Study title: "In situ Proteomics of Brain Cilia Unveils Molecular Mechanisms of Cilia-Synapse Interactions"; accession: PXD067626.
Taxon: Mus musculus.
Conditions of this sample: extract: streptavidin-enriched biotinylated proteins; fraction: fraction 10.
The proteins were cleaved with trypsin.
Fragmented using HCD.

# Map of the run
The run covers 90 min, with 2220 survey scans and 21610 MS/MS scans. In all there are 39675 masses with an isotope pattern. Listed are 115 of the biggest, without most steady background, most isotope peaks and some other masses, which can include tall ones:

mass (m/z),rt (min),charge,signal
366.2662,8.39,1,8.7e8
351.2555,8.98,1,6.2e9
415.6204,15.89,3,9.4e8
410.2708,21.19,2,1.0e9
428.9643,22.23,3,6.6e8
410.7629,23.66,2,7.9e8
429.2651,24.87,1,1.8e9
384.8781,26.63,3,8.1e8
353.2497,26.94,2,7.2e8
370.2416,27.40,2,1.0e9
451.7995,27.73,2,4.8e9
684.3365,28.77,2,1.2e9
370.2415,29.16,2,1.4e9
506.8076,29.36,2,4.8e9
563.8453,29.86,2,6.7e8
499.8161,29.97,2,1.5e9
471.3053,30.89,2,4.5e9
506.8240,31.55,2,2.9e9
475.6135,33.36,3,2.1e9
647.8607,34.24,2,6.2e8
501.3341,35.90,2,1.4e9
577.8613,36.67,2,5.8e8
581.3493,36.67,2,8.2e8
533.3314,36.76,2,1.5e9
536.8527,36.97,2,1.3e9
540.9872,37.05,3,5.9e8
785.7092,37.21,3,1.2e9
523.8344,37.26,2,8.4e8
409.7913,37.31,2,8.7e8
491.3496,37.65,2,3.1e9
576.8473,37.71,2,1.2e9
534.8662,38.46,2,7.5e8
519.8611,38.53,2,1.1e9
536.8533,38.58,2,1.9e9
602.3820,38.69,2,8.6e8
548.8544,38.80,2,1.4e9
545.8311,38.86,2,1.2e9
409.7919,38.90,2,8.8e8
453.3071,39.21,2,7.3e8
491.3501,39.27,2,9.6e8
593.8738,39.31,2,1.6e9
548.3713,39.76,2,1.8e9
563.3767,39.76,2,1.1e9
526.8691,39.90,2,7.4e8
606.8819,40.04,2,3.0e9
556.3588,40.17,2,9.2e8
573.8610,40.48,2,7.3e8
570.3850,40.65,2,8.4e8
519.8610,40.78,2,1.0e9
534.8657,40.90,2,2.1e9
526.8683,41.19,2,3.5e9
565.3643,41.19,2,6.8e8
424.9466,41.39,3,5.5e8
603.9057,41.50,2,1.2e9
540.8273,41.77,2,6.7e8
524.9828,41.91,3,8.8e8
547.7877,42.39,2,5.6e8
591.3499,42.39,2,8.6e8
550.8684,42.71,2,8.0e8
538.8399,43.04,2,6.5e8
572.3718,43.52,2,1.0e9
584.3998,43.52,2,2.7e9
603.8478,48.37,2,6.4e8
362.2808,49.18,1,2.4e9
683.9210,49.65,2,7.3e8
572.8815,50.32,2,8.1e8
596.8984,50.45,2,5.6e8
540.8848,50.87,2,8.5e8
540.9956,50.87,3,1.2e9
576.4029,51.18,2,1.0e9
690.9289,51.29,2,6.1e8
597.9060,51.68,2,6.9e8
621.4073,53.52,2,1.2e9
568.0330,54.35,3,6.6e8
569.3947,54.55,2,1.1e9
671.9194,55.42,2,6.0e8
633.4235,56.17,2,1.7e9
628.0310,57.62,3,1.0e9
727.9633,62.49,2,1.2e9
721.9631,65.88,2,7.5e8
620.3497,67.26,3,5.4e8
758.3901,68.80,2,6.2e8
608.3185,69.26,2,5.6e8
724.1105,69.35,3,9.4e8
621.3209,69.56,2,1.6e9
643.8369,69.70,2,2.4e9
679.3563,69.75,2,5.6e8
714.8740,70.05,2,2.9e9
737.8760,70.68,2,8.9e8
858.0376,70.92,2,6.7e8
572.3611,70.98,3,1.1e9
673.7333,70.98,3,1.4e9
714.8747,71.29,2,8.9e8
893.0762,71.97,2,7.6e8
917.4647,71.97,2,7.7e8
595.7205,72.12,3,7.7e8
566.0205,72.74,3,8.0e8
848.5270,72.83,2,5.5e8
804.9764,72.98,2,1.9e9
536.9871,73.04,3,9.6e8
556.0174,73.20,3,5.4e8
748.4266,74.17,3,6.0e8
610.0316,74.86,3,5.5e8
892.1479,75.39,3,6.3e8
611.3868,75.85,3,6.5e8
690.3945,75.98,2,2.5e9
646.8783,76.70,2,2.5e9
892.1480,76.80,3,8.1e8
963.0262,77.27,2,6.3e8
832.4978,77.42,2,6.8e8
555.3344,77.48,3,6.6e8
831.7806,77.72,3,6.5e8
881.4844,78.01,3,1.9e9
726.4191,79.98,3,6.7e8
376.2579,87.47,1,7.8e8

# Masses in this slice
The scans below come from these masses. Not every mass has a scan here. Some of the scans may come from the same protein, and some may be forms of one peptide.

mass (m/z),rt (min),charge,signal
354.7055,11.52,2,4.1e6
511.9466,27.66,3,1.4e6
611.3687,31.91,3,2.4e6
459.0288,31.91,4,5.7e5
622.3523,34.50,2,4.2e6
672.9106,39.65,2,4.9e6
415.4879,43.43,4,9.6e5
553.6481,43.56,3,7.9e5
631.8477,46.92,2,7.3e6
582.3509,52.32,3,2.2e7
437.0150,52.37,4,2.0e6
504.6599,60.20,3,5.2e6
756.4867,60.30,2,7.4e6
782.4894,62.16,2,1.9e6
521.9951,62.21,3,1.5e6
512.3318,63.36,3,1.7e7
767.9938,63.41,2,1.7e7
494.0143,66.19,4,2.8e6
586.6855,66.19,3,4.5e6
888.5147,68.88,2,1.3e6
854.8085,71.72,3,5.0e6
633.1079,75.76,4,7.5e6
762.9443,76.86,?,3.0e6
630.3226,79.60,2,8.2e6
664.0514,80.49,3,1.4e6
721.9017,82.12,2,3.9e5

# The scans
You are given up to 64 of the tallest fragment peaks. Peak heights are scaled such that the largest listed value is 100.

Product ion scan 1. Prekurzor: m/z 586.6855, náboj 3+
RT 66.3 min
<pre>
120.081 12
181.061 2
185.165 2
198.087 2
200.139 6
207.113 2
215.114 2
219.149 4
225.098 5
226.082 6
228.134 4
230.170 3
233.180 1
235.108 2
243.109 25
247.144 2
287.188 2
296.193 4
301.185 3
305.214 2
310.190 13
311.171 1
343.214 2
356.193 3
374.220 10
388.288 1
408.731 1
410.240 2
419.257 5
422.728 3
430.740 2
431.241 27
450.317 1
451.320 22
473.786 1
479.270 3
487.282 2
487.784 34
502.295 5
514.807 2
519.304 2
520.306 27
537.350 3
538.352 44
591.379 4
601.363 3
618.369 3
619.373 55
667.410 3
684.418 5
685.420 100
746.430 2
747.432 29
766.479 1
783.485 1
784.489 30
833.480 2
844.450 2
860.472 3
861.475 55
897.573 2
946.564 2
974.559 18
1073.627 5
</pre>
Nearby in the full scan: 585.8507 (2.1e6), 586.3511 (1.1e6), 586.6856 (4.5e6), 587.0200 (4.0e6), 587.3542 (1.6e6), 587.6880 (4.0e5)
Interpretation: [+304.2071]-NTVQNLVFSK[+304.2071] (prob. 99%)
Identified fragments: 120.081 -> imm F | 200.139 -> internal VQ-CO | 207.113 -> internal FS-CO | 215.114 -> internal QN-CO | 219.149 -> internal VF-CO | 228.134 -> internal VQ | 235.108 -> internal FS | 243.109 -> internal QN | 247.144 -> internal VF | 305.214 -> whole tag | 343.214 -> y3++ | 356.193 -> internal QNL | 419.257 -> b1 | 451.320 -> y1 | 502.295 -> b2-H2O | 520.306 -> b2 | 538.352 -> y2 | 591.379 -> a3 | 601.363 -> b3-H2O | 619.373 -> b3 | 667.410 -> y3-H2O | 685.420 -> y3 | 747.432 -> b4 | 766.479 -> y4-H2O | 784.489 -> y4 | 833.480 -> a5 | 844.450 -> b5-NH3 | 861.475 -> b5 | 897.573 -> y5 | 946.564 -> a6 | 974.559 -> b6 | 1073.627 -> b7

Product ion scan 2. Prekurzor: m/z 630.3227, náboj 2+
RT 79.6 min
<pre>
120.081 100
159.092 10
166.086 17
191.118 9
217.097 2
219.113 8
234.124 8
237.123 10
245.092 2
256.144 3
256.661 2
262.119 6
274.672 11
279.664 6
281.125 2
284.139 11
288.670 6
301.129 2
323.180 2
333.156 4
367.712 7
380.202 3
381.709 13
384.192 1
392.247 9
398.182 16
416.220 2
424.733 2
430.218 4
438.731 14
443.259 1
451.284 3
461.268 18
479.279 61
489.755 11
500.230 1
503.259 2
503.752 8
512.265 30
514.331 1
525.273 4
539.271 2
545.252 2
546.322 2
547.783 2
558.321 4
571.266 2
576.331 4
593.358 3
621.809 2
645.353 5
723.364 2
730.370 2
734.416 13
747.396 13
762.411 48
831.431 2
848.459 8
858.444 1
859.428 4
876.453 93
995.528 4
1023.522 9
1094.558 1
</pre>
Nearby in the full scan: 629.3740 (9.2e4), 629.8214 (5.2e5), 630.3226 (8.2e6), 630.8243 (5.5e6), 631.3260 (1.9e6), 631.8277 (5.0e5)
Interpretation: [+304.2071]-SSPWNFAF (prob. 99%)
Identified fragments: 120.081 -> imm F | 159.092 -> imm W | 166.086 -> y1 | 219.113 -> y2-H2O | 234.124 -> internal NF-CO | 237.123 -> y2 | 256.144 -> internal PW-CO | 262.119 -> internal NF | 284.139 -> internal PW | 301.129 -> internal WN | 333.156 -> internal NFA | 384.192 -> y3 | 392.247 -> b1 | 398.182 -> internal PWN | 451.284 -> a2 | 461.268 -> b2-H2O | 479.279 -> b2 | 545.252 -> internal PWNF | 558.321 -> b3-H2O | 576.331 -> b3 | 621.809 -> prec-NH3++ | 734.416 -> a4 | 762.411 -> b4 | 848.459 -> a5 | 858.444 -> b5-H2O | 859.428 -> b5-NH3 | 876.453 -> b5 | 995.528 -> a6 | 1023.522 -> b6 | 1094.558 -> b7

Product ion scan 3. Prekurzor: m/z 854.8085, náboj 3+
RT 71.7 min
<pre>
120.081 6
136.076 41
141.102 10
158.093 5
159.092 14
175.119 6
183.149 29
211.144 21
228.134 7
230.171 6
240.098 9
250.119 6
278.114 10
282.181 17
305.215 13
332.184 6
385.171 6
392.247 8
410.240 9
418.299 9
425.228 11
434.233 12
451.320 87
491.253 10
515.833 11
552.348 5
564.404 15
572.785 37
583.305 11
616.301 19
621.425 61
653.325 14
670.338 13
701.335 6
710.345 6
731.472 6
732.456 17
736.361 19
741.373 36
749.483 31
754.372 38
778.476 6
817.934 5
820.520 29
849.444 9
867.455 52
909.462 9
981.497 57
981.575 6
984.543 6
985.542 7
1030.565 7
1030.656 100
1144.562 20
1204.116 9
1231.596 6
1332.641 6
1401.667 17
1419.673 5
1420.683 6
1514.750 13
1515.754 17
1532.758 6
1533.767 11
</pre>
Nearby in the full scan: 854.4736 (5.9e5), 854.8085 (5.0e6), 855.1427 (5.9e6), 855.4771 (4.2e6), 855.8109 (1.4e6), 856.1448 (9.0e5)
Interpretation: [+304.2071]-STC[+57.0215]TINYSTSLPLAQGIK[+304.2071] (prob. 99%)
Identified fragments: 136.076 -> imm Y | 183.149 -> internal LP-CO | 211.144 -> internal LP | 228.134 -> internal IN | 250.119 -> internal NY-CO | 278.114 -> internal NY | 282.181 -> internal PLA | 305.215 -> whole tag | 392.247 -> b1 | 410.240 -> internal PLAQ | 451.320 -> y1 | 515.833 -> y7++ | 564.404 -> y2 | 621.425 -> y3 | 653.325 -> b3 | 731.472 -> y4-H2O | 732.456 -> y4-NH3 | 736.361 -> b4-H2O | 749.483 -> y4 | 754.372 -> b4 | 820.520 -> y5 | 849.444 -> b5-H2O | 867.455 -> b5 | 981.497 -> b6 | 1030.656 -> y7 | 1144.562 -> b7 | 1231.596 -> b8 | 1332.641 -> b9 | 1401.667 -> b10-H2O | 1419.673 -> b10 | 1420.683 -> b10 13C | 1514.750 -> b11-H2O | 1515.754 -> b11-H2O 13C | 1532.758 -> b11 | 1533.767 -> b11 13C

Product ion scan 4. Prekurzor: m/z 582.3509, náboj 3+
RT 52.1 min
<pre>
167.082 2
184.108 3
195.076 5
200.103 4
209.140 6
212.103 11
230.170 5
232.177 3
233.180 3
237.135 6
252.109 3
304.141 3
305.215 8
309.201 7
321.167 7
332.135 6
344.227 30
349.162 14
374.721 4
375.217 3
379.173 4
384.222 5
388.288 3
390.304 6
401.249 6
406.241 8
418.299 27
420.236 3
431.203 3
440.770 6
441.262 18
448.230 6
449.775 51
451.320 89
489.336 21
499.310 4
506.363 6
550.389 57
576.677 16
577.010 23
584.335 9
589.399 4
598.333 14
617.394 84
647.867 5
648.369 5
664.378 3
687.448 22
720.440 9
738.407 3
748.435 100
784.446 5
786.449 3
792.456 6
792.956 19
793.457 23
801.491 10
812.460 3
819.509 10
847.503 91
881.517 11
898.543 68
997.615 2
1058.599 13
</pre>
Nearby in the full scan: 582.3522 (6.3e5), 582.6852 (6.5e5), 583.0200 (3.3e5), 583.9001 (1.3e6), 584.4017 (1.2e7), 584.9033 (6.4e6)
Interpretation: [+304.2071]-IAQMVPNHVK[+304.2071] (prob. 99%)
Identified fragments: 184.108 -> internal PN-CO | 200.103 -> internal AQ | 209.140 -> internal HV-CO | 212.103 -> internal PN | 237.135 -> internal HV | 252.109 -> internal NH | 305.215 -> whole tag | 344.227 -> y3++ | 349.162 -> internal PNH | 390.304 -> a1 | 401.249 -> y4++ | 418.299 -> b1 | 441.262 -> y5-NH3++ | 448.230 -> internal VPNH | 449.775 -> y5++ | 451.320 -> y1 | 489.336 -> b2 | 499.310 -> y6++ | 550.389 -> y2 | 576.677 -> prec-NH3+++ | 577.010 -> prec-NH3+++ 13C | 589.399 -> a3 | 598.333 -> b8++ | 617.394 -> b3 | 647.867 -> b9++ | 648.369 -> b9++ 13C | 664.378 -> y9++ | 687.448 -> y3 | 720.440 -> a4 | 748.435 -> b4 | 801.491 -> y4 | 819.509 -> a5 | 847.503 -> b5 | 881.517 -> y5-NH3 | 898.543 -> y5 | 997.615 -> y6 | 1058.599 -> b7

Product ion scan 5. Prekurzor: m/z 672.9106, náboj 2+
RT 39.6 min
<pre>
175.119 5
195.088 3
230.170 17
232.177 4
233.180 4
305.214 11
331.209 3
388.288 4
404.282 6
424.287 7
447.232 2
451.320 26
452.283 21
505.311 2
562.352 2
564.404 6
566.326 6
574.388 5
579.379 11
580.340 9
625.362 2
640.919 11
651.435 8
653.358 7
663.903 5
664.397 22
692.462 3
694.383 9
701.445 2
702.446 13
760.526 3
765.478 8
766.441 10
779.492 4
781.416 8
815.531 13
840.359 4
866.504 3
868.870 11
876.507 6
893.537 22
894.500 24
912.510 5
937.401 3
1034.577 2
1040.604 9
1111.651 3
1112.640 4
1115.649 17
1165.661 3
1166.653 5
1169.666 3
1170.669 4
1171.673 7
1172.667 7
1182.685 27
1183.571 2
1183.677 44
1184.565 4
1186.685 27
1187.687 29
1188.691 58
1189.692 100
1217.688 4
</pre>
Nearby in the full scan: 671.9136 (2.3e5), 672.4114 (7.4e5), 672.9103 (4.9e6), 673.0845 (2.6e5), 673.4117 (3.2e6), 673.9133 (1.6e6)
Interpretation: [+304.2071]-FGGQSLK[+304.2071] (prob. 95%)
Identified fragments: 305.214 -> whole tag | 424.287 -> a1 | 451.320 -> y1 | 452.283 -> b1 | 564.404 -> y2 | 566.326 -> b3 | 651.435 -> y3 | 663.903 -> prec-H2O++ | 664.397 -> prec-NH3++ | 694.383 -> b4 | 779.492 -> y4 | 781.416 -> b5 | 866.504 -> a6 | 893.537 -> y6 | 894.500 -> b6

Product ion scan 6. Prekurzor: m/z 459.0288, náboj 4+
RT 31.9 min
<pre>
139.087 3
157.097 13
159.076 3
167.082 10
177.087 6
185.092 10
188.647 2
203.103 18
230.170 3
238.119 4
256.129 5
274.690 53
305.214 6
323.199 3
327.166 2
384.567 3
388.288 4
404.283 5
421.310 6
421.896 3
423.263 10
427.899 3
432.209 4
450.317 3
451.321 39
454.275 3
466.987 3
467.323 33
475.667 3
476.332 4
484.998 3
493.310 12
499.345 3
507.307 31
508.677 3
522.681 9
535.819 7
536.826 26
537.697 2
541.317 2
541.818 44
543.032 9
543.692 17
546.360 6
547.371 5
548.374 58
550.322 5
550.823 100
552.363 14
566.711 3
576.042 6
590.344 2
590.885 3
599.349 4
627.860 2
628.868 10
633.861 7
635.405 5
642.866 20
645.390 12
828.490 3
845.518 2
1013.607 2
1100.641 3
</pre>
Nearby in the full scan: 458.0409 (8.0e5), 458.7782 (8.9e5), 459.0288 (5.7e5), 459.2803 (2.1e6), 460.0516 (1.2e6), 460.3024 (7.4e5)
Interpretation: [+304.2071]-RLPSSPASPSPK[+304.2071] picked at isotope +1 (prob. 99%)
Identified fragments: 157.097 -> internal PS-CO | 159.076 -> internal AS | 167.082 -> internal PS-H2O | 185.092 -> internal PS | 238.119 -> internal SPA-H2O | 256.129 -> internal SPA | 274.690 -> y2++ | 305.214 -> whole tag | 423.263 -> b5++ | 451.321 -> y1 | 454.275 -> prec-H2O++++ | 507.307 -> b7++ | 541.818 -> b8-H2O++ | 548.374 -> y2 | 550.823 -> b8++ | 590.344 -> b9-H2O++ | 599.349 -> b9++ | 633.861 -> b10-H2O++ | 635.405 -> y3 | 642.866 -> b10++ | 828.490 -> b5-NH3 | 845.518 -> b5 | 1013.607 -> b7 | 1100.641 -> b8

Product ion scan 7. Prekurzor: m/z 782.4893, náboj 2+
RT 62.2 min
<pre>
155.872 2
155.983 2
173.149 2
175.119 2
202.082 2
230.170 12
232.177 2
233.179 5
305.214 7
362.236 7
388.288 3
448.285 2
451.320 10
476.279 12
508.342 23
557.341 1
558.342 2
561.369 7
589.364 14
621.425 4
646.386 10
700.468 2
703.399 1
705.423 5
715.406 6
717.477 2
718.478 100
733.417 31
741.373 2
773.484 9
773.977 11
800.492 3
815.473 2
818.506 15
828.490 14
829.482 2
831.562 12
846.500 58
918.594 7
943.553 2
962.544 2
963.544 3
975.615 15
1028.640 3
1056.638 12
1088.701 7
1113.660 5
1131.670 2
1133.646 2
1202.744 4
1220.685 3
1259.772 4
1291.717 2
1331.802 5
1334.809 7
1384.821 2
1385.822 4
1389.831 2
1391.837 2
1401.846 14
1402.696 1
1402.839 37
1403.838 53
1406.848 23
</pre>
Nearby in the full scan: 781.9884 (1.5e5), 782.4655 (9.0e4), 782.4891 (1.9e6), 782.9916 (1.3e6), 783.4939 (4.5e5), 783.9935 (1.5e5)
Interpretation: [+304.2071]-GNLGSLPLGK[+304.2071] (prob. 99%)
Identified fragments: 305.214 -> whole tag | 362.236 -> b1 | 448.285 -> a2 | 451.320 -> y1 | 476.279 -> b2 | 508.342 -> y2 | 561.369 -> a3 | 589.364 -> b3 | 621.425 -> y3 | 646.386 -> b4 | 700.468 -> y4-H2O | 705.423 -> a5 | 715.406 -> b5-H2O | 718.478 -> y4 | 733.417 -> b5 | 773.484 -> prec-H2O++ | 773.977 -> prec-NH3++ | 818.506 -> a6 | 828.490 -> b6-H2O | 829.482 -> b6-NH3 | 831.562 -> y5 | 846.500 -> b6 | 918.594 -> y6 | 943.553 -> b7 | 975.615 -> y7 | 1028.640 -> a8 | 1056.638 -> b8 | 1088.701 -> y8 | 1113.660 -> b9 | 1202.744 -> y9

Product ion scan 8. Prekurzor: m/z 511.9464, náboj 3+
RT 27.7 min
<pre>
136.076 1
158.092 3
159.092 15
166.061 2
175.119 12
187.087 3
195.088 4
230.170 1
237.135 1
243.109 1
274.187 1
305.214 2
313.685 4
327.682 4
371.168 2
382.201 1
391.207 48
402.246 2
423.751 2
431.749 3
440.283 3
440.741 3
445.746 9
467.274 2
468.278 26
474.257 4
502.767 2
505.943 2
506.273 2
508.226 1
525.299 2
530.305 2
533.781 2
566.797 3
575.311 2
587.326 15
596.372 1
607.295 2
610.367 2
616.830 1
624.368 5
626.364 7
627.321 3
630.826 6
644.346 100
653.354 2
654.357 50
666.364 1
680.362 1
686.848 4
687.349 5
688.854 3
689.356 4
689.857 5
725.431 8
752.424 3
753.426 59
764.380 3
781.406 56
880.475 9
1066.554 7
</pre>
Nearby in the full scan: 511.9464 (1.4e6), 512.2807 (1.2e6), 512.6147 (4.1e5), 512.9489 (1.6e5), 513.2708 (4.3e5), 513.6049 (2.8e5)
Interpretation: [+304.2071]-YWVHGGQQVR (prob. 99%)
Identified fragments: 136.076 -> imm Y | 158.092 -> y1-NH3 | 159.092 -> imm W | 175.119 -> y1 | 195.088 -> internal HG | 237.135 -> internal VH | 243.109 -> internal GGQ | 274.187 -> y2 | 305.214 -> whole tag | 371.168 -> internal GGQQ | 391.207 -> y7++ | 402.246 -> y3 | 440.283 -> a1 | 440.741 -> y8++ | 445.746 -> b4++ | 468.278 -> b1 | 474.257 -> b5++ | 502.767 -> b6++ | 505.943 -> prec-H2O+++ | 506.273 -> prec-NH3+++ | 530.305 -> y4 | 533.781 -> y9++ | 566.797 -> b7++ | 587.326 -> y5 | 626.364 -> a2 | 627.321 -> y6-NH3 | 630.826 -> b8++ | 644.346 -> y6 | 654.357 -> b2 | 680.362 -> b9++ | 725.431 -> a3 | 753.426 -> b3 | 764.380 -> y7-NH3 | 781.406 -> y7 | 880.475 -> y8 | 1066.554 -> y9

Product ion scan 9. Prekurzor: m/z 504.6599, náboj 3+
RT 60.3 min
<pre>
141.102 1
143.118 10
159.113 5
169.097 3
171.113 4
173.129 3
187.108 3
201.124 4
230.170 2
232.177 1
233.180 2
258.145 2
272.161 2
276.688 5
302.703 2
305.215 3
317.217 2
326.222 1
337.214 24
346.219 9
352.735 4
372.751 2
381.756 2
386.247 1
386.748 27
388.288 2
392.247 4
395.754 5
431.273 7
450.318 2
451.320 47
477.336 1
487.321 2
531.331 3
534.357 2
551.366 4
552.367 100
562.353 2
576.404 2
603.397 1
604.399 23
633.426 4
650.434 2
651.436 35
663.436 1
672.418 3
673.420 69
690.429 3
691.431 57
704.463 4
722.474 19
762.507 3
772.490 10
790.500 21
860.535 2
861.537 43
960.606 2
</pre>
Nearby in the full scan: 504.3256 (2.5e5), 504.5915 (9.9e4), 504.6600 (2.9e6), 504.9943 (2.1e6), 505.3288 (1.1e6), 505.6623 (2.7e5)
Interpretation: [+304.2071]-SLVSVAVTK[+304.2071] (prob. 99%)
Identified fragments: 143.118 -> internal VA-CO | 159.113 -> internal VS-CO | 169.097 -> internal VS-H2O | 171.113 -> internal VA | 173.129 -> internal VT-CO | 187.108 -> internal VS | 201.124 -> internal VT | 258.145 -> internal SVA | 272.161 -> internal AVT | 276.688 -> y2++ | 305.215 -> whole tag | 317.217 -> y3-H2O++ | 326.222 -> y3++ | 352.735 -> y4-H2O++ | 392.247 -> b1 | 451.320 -> y1 | 477.336 -> a2 | 487.321 -> b2-H2O | 534.357 -> y2-H2O | 552.367 -> y2 | 576.404 -> a3 | 604.399 -> b3 | 633.426 -> y3-H2O | 651.436 -> y3 | 663.436 -> a4 | 673.420 -> b4-H2O | 691.431 -> b4 | 704.463 -> y4-H2O | 722.474 -> y4 | 762.507 -> a5 | 772.490 -> b5-H2O | 790.500 -> b5 | 861.537 -> b6 | 960.606 -> b7

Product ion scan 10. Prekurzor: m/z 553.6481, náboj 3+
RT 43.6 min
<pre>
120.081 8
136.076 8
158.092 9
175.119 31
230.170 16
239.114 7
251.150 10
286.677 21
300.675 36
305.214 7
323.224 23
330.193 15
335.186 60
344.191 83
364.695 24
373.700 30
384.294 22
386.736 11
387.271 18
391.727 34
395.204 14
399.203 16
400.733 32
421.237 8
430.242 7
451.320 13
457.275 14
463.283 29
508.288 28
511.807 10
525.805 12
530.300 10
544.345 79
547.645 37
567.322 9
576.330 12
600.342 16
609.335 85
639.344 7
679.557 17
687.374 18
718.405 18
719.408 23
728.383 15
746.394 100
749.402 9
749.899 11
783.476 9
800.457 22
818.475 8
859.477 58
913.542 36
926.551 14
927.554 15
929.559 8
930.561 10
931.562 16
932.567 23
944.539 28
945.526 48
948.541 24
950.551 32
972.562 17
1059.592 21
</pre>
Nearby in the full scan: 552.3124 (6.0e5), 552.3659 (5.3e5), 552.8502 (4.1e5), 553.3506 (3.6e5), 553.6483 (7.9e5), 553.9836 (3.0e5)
Interpretation: [+304.2071]-TGHSLLHTLYGR (prob. 99%)
Identified fragments: 136.076 -> imm Y | 158.092 -> y1-NH3 | 175.119 -> y1 | 239.114 -> internal HT | 251.150 -> internal LH | 300.675 -> b3++ | 305.214 -> whole tag | 335.186 -> b4-H2O++ | 344.191 -> b4++ | 364.695 -> y6-H2O++ | 373.700 -> y6++ | 391.727 -> b5-H2O++ | 395.204 -> y3 | 400.733 -> b5++ | 421.237 -> y7-H2O++ | 430.242 -> y7++ | 457.275 -> b6++ | 463.283 -> b2 | 508.288 -> y4 | 525.805 -> b7++ | 530.300 -> y9++ | 547.645 -> prec-H2O+++ | 567.322 -> b8-H2O++ | 576.330 -> b8++ | 600.342 -> b3 | 609.335 -> y5 | 687.374 -> b4 | 728.383 -> y6-H2O | 746.394 -> y6 | 800.457 -> b5 | 859.477 -> y7 | 913.542 -> b6 | 972.562 -> y8 | 1059.592 -> y9

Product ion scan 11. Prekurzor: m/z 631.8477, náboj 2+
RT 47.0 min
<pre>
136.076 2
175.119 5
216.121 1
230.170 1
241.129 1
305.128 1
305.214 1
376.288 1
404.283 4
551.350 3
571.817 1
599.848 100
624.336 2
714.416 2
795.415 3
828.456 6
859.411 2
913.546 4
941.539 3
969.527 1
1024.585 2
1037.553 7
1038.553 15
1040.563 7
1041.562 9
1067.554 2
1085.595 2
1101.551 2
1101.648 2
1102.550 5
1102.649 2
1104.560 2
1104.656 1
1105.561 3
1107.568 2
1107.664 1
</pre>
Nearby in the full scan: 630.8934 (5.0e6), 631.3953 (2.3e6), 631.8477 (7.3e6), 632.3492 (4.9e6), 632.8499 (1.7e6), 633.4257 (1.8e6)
Interpretation: [+304.2071]-VFYNIM[+15.9949]R (prob. 90%)
Identified fragments: 136.076 -> imm Y | 175.119 -> y1 | 305.128 -> y2-NH3 | 305.214 -> whole tag | 376.288 -> a1 | 404.283 -> b1 | 551.350 -> b2 | 599.848 -> prec-CH4SO++ | 714.416 -> b3 | 795.415 -> y6-CH4SO | 828.456 -> b4 | 859.411 -> y6 | 913.546 -> a5 | 941.539 -> b5

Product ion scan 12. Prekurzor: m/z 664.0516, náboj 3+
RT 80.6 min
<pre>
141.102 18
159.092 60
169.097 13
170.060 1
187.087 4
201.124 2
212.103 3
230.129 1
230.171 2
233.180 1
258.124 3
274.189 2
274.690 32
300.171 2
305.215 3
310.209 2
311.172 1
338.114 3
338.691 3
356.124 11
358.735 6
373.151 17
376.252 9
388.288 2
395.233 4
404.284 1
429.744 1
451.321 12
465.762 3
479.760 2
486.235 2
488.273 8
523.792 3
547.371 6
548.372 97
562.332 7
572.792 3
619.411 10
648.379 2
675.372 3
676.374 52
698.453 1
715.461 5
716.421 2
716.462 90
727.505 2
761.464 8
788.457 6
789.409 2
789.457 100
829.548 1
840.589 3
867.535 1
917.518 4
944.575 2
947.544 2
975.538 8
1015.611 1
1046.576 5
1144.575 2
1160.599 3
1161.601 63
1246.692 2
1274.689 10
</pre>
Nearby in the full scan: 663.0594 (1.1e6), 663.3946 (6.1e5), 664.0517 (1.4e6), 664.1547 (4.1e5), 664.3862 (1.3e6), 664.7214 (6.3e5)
Interpretation: [+304.2071]-AWNIWADIPAPK[+304.2071] (prob. 99%)
Identified fragments: 141.102 -> internal PA-CO | 159.092 -> imm W | 169.097 -> internal PA | 230.129 -> internal WA-CO | 258.124 -> internal WA | 274.690 -> y2++ | 300.171 -> internal IW | 305.215 -> whole tag | 310.209 -> y3++ | 358.735 -> y4++ | 373.151 -> internal WAD | 376.252 -> b1 | 451.321 -> y1 | 486.235 -> internal IWAD | 548.372 -> y2 | 562.332 -> b2 | 619.411 -> y3 | 648.379 -> a3 | 676.374 -> b3 | 698.453 -> y4-H2O | 716.462 -> y4 | 761.464 -> a4 | 789.457 -> b4 | 829.548 -> y5 | 944.575 -> y6 | 947.544 -> a5 | 975.538 -> b5 | 1015.611 -> y7 | 1046.576 -> b6 | 1144.575 -> b7-NH3 | 1161.601 -> b7 | 1246.692 -> a8 | 1274.689 -> b8

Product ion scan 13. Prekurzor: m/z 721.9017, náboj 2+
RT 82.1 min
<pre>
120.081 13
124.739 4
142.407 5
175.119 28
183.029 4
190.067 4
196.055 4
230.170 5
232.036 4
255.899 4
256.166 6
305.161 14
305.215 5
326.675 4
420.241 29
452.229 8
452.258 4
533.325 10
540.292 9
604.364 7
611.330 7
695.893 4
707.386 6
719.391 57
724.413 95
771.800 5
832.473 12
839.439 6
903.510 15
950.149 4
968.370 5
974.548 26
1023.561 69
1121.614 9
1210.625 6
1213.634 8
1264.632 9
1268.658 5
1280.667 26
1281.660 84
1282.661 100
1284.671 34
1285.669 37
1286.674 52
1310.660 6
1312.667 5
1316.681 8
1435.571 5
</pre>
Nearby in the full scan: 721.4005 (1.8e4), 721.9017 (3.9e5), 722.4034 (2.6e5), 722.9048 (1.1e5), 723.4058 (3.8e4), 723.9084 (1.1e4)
Interpretation: [+304.2071]-DLADIAAFFR (prob. 99%)
Identified fragments: 120.081 -> imm F | 175.119 -> y1 | 256.166 -> internal IAA | 305.161 -> y2-NH3 | 305.215 -> whole tag | 420.241 -> b1 | 452.229 -> y3-NH3 | 533.325 -> b2 | 540.292 -> y4 | 604.364 -> b3 | 611.330 -> y5 | 707.386 -> y6-NH3 | 719.391 -> b4 | 724.413 -> y6 | 832.473 -> b5 | 839.439 -> y7 | 903.510 -> b6 | 974.548 -> b7 | 1023.561 -> y9 | 1121.614 -> b8

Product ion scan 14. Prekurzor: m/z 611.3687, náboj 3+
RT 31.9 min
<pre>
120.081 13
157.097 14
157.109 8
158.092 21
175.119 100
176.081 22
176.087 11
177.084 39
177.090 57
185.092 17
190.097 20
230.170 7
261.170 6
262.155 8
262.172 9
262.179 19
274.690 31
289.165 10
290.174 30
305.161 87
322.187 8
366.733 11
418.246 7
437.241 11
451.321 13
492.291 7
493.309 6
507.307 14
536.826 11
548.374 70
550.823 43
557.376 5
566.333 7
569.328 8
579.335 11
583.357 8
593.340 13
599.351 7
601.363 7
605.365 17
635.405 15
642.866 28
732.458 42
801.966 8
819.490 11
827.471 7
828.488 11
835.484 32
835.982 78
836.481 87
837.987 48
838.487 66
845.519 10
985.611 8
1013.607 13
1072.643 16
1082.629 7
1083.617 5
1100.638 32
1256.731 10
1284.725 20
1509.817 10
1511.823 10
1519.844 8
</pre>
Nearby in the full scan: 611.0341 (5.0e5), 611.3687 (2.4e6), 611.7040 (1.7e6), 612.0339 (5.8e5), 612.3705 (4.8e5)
Interpretation: [+304.2071]-RLPSSPASPSPK[+304.2071] (prob. 99%)
Identified fragments: 274.690 -> y2++ | 366.733 -> y4++ | 451.321 -> y1 | 507.307 -> b7++ | 548.374 -> y2 | 550.823 -> b8++ | 557.376 -> b2-NH3 | 599.351 -> b9++ | 605.365 -> prec-H2O+++ | 635.405 -> y3 | 642.866 -> b10++ | 732.458 -> y4 | 819.490 -> y5 | 828.488 -> b5-NH3 | 845.519 -> b5 | 985.611 -> a7 | 1013.607 -> b7 | 1072.643 -> a8 | 1082.629 -> b8-H2O | 1083.617 -> b8-NH3 | 1100.638 -> b8 | 1256.731 -> a10 | 1284.725 -> b10

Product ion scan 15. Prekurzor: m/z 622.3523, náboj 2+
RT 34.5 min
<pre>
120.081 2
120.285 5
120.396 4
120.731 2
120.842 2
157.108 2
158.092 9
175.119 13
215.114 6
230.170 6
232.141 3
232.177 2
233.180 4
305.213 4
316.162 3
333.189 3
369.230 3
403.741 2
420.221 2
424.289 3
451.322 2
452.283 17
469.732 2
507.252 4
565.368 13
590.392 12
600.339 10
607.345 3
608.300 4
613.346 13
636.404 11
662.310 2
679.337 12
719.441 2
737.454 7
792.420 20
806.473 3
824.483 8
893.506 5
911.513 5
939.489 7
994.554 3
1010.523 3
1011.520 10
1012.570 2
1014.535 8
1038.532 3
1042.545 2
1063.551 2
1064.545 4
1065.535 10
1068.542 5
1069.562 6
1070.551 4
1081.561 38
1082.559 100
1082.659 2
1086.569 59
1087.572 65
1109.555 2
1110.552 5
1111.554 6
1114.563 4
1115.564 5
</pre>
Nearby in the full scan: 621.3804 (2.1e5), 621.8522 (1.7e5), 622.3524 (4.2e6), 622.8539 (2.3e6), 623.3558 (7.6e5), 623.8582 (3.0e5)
Interpretation: [+304.2071]-FLATSSTGR (prob. 99%)
Identified fragments: 120.081 -> imm F | 157.108 -> y1-H2O | 158.092 -> y1-NH3 | 175.119 -> y1 | 215.114 -> y2-NH3 | 232.141 -> y2 | 305.213 -> whole tag | 316.162 -> y3-NH3 | 333.189 -> y3 | 420.221 -> y4 | 424.289 -> a1 | 452.283 -> b1 | 507.252 -> y5 | 565.368 -> b2 | 608.300 -> y6 | 613.346 -> prec-H2O++ | 636.404 -> b3 | 662.310 -> y7-NH3 | 679.337 -> y7 | 719.441 -> b4-H2O | 737.454 -> b4 | 792.420 -> y8 | 806.473 -> b5-H2O | 824.483 -> b5 | 893.506 -> b6-H2O | 911.513 -> b6 | 994.554 -> b7-H2O | 1012.570 -> b7

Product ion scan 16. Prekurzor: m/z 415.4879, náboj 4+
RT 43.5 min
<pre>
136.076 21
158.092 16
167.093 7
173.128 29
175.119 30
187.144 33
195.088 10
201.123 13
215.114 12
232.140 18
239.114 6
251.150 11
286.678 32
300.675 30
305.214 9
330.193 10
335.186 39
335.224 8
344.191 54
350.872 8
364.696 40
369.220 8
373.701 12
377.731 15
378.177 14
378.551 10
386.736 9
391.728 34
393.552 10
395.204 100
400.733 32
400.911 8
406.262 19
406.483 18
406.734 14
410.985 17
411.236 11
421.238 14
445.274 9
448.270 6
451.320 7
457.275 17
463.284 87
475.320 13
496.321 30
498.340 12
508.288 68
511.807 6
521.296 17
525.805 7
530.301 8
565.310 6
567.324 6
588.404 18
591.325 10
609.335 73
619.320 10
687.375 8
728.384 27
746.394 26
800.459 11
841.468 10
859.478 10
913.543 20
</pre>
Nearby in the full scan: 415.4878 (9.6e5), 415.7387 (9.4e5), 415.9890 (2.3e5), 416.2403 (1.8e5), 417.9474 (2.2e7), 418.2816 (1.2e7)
The same neutral mass as scan 10, in a different charge state and at about the same time. The peaks in common include that scan's y1, y3, y4, y5, y6, y6++, y7 and y9++.
Interpretation: [+304.2071]-TGHSLLHTLYGR (prob. 99%)
Identified fragments: 136.076 -> imm Y | 158.092 -> y1-NH3 | 167.093 -> internal GH-CO | 173.128 -> internal SL-CO | 175.119 -> y1 | 195.088 -> internal GH | 201.123 -> internal SL | 215.114 -> y2-NH3 | 232.140 -> y2 | 239.114 -> internal HT | 251.150 -> internal LH | 300.675 -> b3++ | 305.214 -> whole tag | 335.186 -> b4-H2O++ | 344.191 -> b4++ | 350.872 -> b7+++ | 364.696 -> y6-H2O++ | 373.701 -> y6++ | 378.177 -> y3-NH3 | 391.728 -> b5-H2O++ | 395.204 -> y3 | 400.733 -> b5++ | 406.262 -> b1 | 410.985 -> prec-H2O++++ | 411.236 -> prec-H2O++++ 13C | 421.238 -> y7-H2O++ | 445.274 -> b2-H2O | 448.270 -> b6-H2O++ | 457.275 -> b6++ | 463.284 -> b2 | 508.288 -> y4 | 521.296 -> y9-H2O++ | 525.805 -> b7++ | 530.301 -> y9++ | 567.324 -> b8-H2O++ | 591.325 -> y5-H2O | 609.335 -> y5 | 687.375 -> b4 | 728.384 -> y6-H2O | 746.394 -> y6 | 800.459 -> b5 | 841.468 -> y7-H2O | 859.478 -> y7 | 913.543 -> b6

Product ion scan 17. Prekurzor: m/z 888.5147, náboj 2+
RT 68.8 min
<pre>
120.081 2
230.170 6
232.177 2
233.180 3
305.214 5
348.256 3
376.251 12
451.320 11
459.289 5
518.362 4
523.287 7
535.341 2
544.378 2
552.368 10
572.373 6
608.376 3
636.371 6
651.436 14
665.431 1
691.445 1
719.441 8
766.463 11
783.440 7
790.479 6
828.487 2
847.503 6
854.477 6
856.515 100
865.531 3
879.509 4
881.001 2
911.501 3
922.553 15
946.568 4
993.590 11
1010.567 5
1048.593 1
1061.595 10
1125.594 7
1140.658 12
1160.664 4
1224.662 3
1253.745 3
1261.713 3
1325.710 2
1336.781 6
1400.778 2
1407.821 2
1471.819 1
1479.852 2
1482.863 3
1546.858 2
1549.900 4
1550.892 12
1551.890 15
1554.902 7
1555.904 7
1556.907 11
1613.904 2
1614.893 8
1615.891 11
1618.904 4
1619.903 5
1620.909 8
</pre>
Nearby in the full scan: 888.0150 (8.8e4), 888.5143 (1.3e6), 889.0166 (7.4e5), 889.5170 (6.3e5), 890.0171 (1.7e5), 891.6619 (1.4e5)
Interpretation: [+304.2071]-AM[+15.9949]IFAGVDVTK[+304.2071] (prob. 99%)
Identified fragments: 120.081 -> imm F | 305.214 -> whole tag | 348.256 -> a1 | 376.251 -> b1 | 451.320 -> y1 | 459.289 -> b2-CH4SO | 523.287 -> b2 | 535.341 -> y2-NH3 | 552.368 -> y2 | 572.373 -> b3-CH4SO | 608.376 -> a3 | 636.371 -> b3 | 651.436 -> y3 | 719.441 -> b4-CH4SO | 766.463 -> y4 | 783.440 -> b4 | 790.479 -> b5-CH4SO | 847.503 -> b6-CH4SO | 854.477 -> b5 | 856.515 -> prec-CH4SO++ | 865.531 -> y5 | 879.509 -> prec-H2O++ | 911.501 -> b6 | 922.553 -> y6 | 946.568 -> b7-CH4SO | 993.590 -> y7 | 1010.567 -> b7 | 1061.595 -> b8-CH4SO | 1125.594 -> b8 | 1140.658 -> y8 | 1160.664 -> b9-CH4SO | 1224.662 -> b9 | 1253.745 -> y9 | 1261.713 -> b10-CH4SO | 1325.710 -> b10 | 1336.781 -> y10-CH4SO | 1400.778 -> y10

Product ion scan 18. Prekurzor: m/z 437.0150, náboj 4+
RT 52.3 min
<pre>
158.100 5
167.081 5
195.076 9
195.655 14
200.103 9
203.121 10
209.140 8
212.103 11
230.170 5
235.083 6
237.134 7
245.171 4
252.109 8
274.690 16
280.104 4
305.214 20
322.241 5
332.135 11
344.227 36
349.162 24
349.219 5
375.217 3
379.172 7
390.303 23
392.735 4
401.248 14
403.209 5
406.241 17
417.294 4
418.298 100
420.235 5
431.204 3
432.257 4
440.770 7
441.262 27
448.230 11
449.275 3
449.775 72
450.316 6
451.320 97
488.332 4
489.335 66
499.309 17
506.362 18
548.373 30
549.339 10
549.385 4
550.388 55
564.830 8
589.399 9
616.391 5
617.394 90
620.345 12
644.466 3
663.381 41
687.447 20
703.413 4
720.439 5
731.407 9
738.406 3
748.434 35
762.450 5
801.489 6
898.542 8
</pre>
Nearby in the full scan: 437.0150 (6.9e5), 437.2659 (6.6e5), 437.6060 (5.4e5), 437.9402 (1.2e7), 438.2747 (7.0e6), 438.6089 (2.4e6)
Same neutral mass as scan 4, in a different charge state and at about the same time. Shared peaks include scan 4's y2, y3, y3++, y4, y4++, y5, y5++ and y6++.
Interpretation: [+304.2071]-IAQMVPNHVK[+304.2071] (prob. 99%)
Identified fragments: 200.103 -> internal AQ | 209.140 -> internal HV-CO | 212.103 -> internal PN | 237.134 -> internal HV | 252.109 -> internal NH | 305.214 -> whole tag | 344.227 -> y3++ | 349.162 -> internal PNH | 390.303 -> a1 | 392.735 -> y4-NH3++ | 401.248 -> y4++ | 418.298 -> b1 | 441.262 -> y5-NH3++ | 448.230 -> internal VPNH | 449.775 -> y5++ | 451.320 -> y1 | 489.335 -> b2 | 499.309 -> y6++ | 550.388 -> y2 | 564.830 -> y7++ | 589.399 -> a3 | 617.394 -> b3 | 620.345 -> y8-NH3++ | 687.447 -> y3 | 720.439 -> a4 | 731.407 -> b4-NH3 | 748.434 -> b4 | 801.489 -> y4 | 898.542 -> y5

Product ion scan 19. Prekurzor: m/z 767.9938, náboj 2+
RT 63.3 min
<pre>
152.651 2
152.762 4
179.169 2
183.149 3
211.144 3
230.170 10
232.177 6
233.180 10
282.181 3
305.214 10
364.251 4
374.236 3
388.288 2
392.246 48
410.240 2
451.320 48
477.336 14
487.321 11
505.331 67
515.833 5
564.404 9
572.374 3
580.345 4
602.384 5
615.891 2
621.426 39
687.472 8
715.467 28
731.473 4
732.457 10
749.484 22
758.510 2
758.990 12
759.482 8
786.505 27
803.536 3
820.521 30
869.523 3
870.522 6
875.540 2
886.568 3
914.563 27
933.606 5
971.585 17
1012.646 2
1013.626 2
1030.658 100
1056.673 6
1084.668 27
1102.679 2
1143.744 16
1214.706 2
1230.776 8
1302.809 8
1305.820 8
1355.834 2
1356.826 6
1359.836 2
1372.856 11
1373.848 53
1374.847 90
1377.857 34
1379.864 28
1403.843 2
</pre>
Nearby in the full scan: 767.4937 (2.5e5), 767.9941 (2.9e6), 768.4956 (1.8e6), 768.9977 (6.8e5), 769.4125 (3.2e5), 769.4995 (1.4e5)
Compared with scan 3, this peptide measures about 1027.43 Da lighter. Shared peaks include scan 3's b1, y1, y2, y3, y4, y5, y7 and y7++. Moved by the same mass: scan 3's b11 to 505.331 (b2 here).
Interpretation: [+304.2071]-SLPLAQGIK[+304.2071] (prob. 99%)
Identified fragments: 183.149 -> internal LP-CO | 211.144 -> internal LP | 282.181 -> internal PLA | 305.214 -> whole tag | 364.251 -> a1 | 392.246 -> b1 | 410.240 -> internal PLAQ | 451.320 -> y1 | 477.336 -> a2 | 487.321 -> b2-H2O | 505.331 -> b2 | 515.833 -> y7++ | 564.404 -> y2 | 572.374 -> y8++ | 580.345 -> internal PLAQGI | 602.384 -> b3 | 621.426 -> y3 | 687.472 -> a4 | 715.467 -> b4 | 731.473 -> y4-H2O | 732.457 -> y4-NH3 | 749.484 -> y4 | 758.510 -> a5 | 758.990 -> prec-H2O++ | 759.482 -> prec-NH3++ | 786.505 -> b5 | 820.521 -> y5 | 886.568 -> a6 | 914.563 -> b6 | 933.606 -> y6 | 971.585 -> b7 | 1013.626 -> y7-NH3 | 1030.658 -> y7 | 1056.673 -> a8 | 1084.668 -> b8 | 1143.744 -> y8

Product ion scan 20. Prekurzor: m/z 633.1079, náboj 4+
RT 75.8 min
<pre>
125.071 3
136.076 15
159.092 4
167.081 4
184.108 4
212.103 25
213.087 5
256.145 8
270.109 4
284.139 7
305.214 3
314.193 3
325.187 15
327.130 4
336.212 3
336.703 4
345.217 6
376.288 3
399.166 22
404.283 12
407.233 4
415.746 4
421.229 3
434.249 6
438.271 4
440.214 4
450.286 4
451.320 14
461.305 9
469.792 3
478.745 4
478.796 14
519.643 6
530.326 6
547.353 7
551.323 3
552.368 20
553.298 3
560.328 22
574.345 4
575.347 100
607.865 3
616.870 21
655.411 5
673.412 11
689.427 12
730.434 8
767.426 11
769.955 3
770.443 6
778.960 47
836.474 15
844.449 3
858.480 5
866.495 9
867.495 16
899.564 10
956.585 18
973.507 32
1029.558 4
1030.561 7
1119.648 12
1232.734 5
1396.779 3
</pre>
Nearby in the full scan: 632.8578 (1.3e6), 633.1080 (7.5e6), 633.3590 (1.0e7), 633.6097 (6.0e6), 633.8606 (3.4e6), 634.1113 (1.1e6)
Interpretation: [+304.2071]-VGNPWDPNILYGPLHTK[+304.2071] (prob. 99%)
Identified fragments: 136.076 -> imm Y | 159.092 -> imm W | 184.108 -> internal NP-CO | 212.103 -> internal NP | 213.087 -> internal DP | 256.145 -> internal PW-CO | 284.139 -> internal PW | 305.214 -> whole tag | 325.187 -> internal PNI | 327.130 -> internal DPN | 336.212 -> y3-H2O++ | 336.703 -> y3-NH3++ | 345.217 -> y3++ | 376.288 -> a1 | 399.166 -> internal PWD | 404.283 -> b1 | 438.271 -> internal PNIL | 440.214 -> internal DPNI | 450.286 -> y5++ | 451.320 -> y1 | 461.305 -> b2 | 469.792 -> y6-H2O++ | 478.796 -> y6++ | 519.643 -> y11+++ | 547.353 -> a3 | 551.323 -> y7-H2O++ | 552.368 -> y2 | 560.328 -> y7++ | 575.347 -> b3 | 607.865 -> y8-H2O++ | 616.870 -> y8++ | 673.412 -> y9++ | 689.427 -> y3 | 730.434 -> y10++ | 769.955 -> y11-H2O++ | 770.443 -> y11-NH3++ | 778.960 -> y11++ | 836.474 -> y12++ | 858.480 -> b5 | 899.564 -> y5 | 956.585 -> y6 | 973.507 -> b6 | 1119.648 -> y7 | 1232.734 -> y8

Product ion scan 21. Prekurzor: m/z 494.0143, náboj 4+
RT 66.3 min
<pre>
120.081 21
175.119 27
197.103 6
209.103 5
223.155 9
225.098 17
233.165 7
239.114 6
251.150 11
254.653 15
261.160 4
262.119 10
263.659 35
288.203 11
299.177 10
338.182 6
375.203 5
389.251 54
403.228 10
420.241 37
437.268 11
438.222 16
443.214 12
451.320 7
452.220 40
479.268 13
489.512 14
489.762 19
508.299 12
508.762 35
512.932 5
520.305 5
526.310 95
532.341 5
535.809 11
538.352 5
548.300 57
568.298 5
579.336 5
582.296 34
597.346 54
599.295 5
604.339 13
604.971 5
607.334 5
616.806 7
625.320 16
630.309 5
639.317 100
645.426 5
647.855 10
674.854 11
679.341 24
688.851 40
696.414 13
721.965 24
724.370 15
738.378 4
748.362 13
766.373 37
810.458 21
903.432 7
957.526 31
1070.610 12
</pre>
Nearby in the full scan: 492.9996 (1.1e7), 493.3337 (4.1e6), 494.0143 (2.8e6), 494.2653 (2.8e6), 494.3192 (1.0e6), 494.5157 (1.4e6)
Interpretation: [+304.2071]-DQMSHLFNVAHTLR (prob. 99%)
Identified fragments: 120.081 -> imm F | 175.119 -> y1 | 197.103 -> internal SH-CO | 209.103 -> internal AH | 223.155 -> internal HL-CO | 225.098 -> internal SH | 233.165 -> internal LF-CO | 239.114 -> internal HT | 251.150 -> internal HL | 254.653 -> y4-H2O++ | 261.160 -> internal LF | 262.119 -> internal FN | 263.659 -> y4++ | 288.203 -> y2 | 299.177 -> y5++ | 338.182 -> internal SHL | 375.203 -> internal LFN | 389.251 -> y3 | 403.228 -> y10+++ | 420.241 -> b1 | 443.214 -> b5-H2O++ | 452.220 -> b5++ | 479.268 -> y8++ | 489.512 -> prec-H2O++++ | 489.762 -> prec-NH3++++ | 508.299 -> y4-H2O | 508.762 -> b6++ | 520.305 -> a2 | 526.310 -> y4 | 535.809 -> y9++ | 548.300 -> b2 | 579.336 -> y5-H2O | 582.296 -> b7++ | 597.346 -> y5 | 604.339 -> y10++ | 630.309 -> b8-H2O++ | 639.317 -> b8++ | 647.855 -> y11++ | 679.341 -> b3 | 688.851 -> b9++ | 696.414 -> y6 | 724.370 -> b10++ | 738.378 -> a4 | 748.362 -> b4-H2O | 766.373 -> b4 | 810.458 -> y7 | 903.432 -> b5 | 957.526 -> y8 | 1070.610 -> y9

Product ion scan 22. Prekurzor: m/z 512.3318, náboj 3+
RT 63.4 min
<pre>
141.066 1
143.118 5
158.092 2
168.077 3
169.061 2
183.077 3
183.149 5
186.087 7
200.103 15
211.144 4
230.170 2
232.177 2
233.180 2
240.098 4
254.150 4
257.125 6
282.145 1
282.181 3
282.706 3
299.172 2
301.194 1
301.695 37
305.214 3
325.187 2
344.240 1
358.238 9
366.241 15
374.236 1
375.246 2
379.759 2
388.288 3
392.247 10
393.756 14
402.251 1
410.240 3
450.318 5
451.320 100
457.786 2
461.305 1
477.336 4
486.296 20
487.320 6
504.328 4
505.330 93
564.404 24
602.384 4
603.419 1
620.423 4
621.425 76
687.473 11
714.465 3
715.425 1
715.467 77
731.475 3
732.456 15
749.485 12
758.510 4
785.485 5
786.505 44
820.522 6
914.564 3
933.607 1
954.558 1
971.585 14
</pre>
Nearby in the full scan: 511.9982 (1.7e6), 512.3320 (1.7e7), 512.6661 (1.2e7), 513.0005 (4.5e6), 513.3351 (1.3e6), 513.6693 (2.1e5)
Same neutral mass as scan 19, at another charge and at about the same time. The peaks in common include that scan's b6, b7, y1, y2, y3, y4, y5 and y6.
Interpretation: [+304.2071]-SLPLAQGIK[+304.2071] (prob. 99%)
Identified fragments: 158.092 -> internal QG-CO | 183.149 -> internal LP-CO | 186.087 -> internal QG | 200.103 -> internal AQ | 211.144 -> internal LP | 257.125 -> internal AQG | 282.181 -> internal PLA | 282.706 -> y2++ | 299.172 -> internal QGI | 305.214 -> whole tag | 375.246 -> y4++ | 392.247 -> b1 | 402.251 -> y5-NH3++ | 410.240 -> internal PLAQ | 451.320 -> y1 | 477.336 -> a2 | 487.320 -> b2-H2O | 505.330 -> b2 | 564.404 -> y2 | 602.384 -> b3 | 603.419 -> y3-H2O | 621.425 -> y3 | 687.473 -> a4 | 715.467 -> b4 | 731.475 -> y4-H2O | 732.456 -> y4-NH3 | 749.485 -> y4 | 758.510 -> a5 | 786.505 -> b5 | 820.522 -> y5 | 914.564 -> b6 | 933.607 -> y6 | 954.558 -> b7-NH3 | 971.585 -> b7

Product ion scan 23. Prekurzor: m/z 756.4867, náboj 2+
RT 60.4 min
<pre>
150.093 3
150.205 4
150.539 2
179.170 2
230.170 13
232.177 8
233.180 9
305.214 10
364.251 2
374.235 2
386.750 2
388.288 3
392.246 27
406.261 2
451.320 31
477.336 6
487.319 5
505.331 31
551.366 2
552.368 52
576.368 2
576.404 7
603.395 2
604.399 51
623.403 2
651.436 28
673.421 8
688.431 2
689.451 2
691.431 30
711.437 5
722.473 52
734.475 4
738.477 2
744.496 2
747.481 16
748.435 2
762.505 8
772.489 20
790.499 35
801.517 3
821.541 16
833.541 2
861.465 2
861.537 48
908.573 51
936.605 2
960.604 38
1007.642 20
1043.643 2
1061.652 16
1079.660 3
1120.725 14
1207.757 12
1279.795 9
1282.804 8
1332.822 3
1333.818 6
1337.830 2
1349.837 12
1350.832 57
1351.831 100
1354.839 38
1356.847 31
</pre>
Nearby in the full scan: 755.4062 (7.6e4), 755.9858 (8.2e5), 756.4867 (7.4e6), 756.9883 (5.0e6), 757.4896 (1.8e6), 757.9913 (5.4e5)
Same neutral mass as scan 9, in a different charge state and at about the same time. Recurring here: that scan's b4, b5, b6, b7, y1, y2, y3 and y4.
Interpretation: [+304.2071]-SLVSVAVTK[+304.2071] (prob. 99%)
Identified fragments: 305.214 -> whole tag | 364.251 -> a1 | 392.246 -> b1 | 451.320 -> y1 | 477.336 -> a2 | 487.319 -> b2-H2O | 505.331 -> b2 | 552.368 -> y2 | 576.404 -> a3 | 604.399 -> b3 | 651.436 -> y3 | 673.421 -> b4-H2O | 691.431 -> b4 | 722.473 -> y4 | 747.481 -> prec-H2O++ | 762.505 -> a5 | 772.489 -> b5-H2O | 790.499 -> b5 | 821.541 -> y5 | 833.541 -> a6 | 861.537 -> b6 | 908.573 -> y6 | 960.604 -> b7 | 1007.642 -> y7 | 1043.643 -> b8-H2O | 1061.652 -> b8 | 1120.725 -> y8

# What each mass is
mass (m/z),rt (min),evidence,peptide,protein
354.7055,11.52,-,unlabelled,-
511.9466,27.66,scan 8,[+304.2071]-YWVHGGQQVR,Hlcs
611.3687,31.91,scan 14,[+304.2071]-RLPSSPASPSPK[+304.2071],Epb41l1
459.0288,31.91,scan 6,[+304.2071]-RLPSSPASPSPK[+304.2071] picked at isotope +1,Epb41l1
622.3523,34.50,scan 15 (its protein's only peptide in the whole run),[+304.2071]-FLATSSTGR,Cbarp (rests on one peptide)
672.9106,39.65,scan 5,[+304.2071]-FGGQSLK[+304.2071],Sdha
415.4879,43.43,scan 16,[+304.2071]-TGHSLLHTLYGR,Sdha
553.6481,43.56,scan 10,[+304.2071]-TGHSLLHTLYGR,Sdha
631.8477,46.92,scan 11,[+304.2071]-VFYNIM[+15.9949]R,Ephx1
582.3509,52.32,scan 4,[+304.2071]-IAQMVPNHVK[+304.2071],Ephx1
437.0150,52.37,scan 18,[+304.2071]-IAQMVPNHVK[+304.2071],Ephx1
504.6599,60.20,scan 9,[+304.2071]-SLVSVAVTK[+304.2071],Aldh7a1
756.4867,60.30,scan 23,[+304.2071]-SLVSVAVTK[+304.2071],Aldh7a1
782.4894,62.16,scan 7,[+304.2071]-GNLGSLPLGK[+304.2071],Trio
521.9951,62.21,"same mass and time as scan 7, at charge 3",[+304.2071]-GNLGSLPLGK[+304.2071],Trio
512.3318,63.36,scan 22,[+304.2071]-SLPLAQGIK[+304.2071],Aldh7a1
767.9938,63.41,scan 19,[+304.2071]-SLPLAQGIK[+304.2071],Aldh7a1
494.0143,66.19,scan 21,[+304.2071]-DQMSHLFNVAHTLR,Cad
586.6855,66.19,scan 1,[+304.2071]-NTVQNLVFSK[+304.2071],Hlcs
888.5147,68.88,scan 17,[+304.2071]-AM[+15.9949]IFAGVDVTK[+304.2071],Sdha
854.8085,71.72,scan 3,[+304.2071]-STC[+57.0215]TINYSTSLPLAQGIK[+304.2071],Aldh7a1
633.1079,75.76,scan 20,[+304.2071]-VGNPWDPNILYGPLHTK[+304.2071],Aldh7a1
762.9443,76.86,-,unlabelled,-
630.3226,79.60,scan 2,[+304.2071]-SSPWNFAF,Epb41l1
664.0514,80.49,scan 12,[+304.2071]-AWNIWADIPAPK[+304.2071],Aldh7a1
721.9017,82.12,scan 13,[+304.2071]-DLADIAAFFR,Trio

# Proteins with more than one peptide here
- Scans 1 and 8: 2 peptides of Biotin--protein ligase (Hlcs, Q920N2). These scans cover residues 264-273 and 662-671 of its 722 residues.
- Scans 2, 6 and 14: 2 peptides of Band 4.1-like protein 1 (Epb41l1, Q9Z2H5). These scans cover residues 164-171 and 537-548 of its 879 residues.
- Scans 3, 9, 12, 19, 20, 22 and 23: 5 peptides of Alpha-aminoadipic semialdehyde dehydrogenase (Aldh7a1, Q9DBF1). These scans cover residues 98-109, 224-232, 359-375 and 520-537 of its 539 residues.
- Scans 4, 11 and 18: 2 peptides of Epoxide hydrolase 1 (Ephx1, Q9D379). These scans cover residues 235-244 and 289-295 of its 455 residues.
- Scans 5, 10, 16 and 17: 3 peptides of Succinate dehydrogenase [ubiquinone] flavoprotein subunit, mitochondrial (Sdha, Q8K2B3). These scans cover residues 173-179, 196-207 and 387-397 of its 664 residues.
- Scans 7 and 13: 2 peptides of Triple functional domain protein (Trio, Q0KL02). These scans cover residues 42-51 and 2442-2451 of its 3102 residues.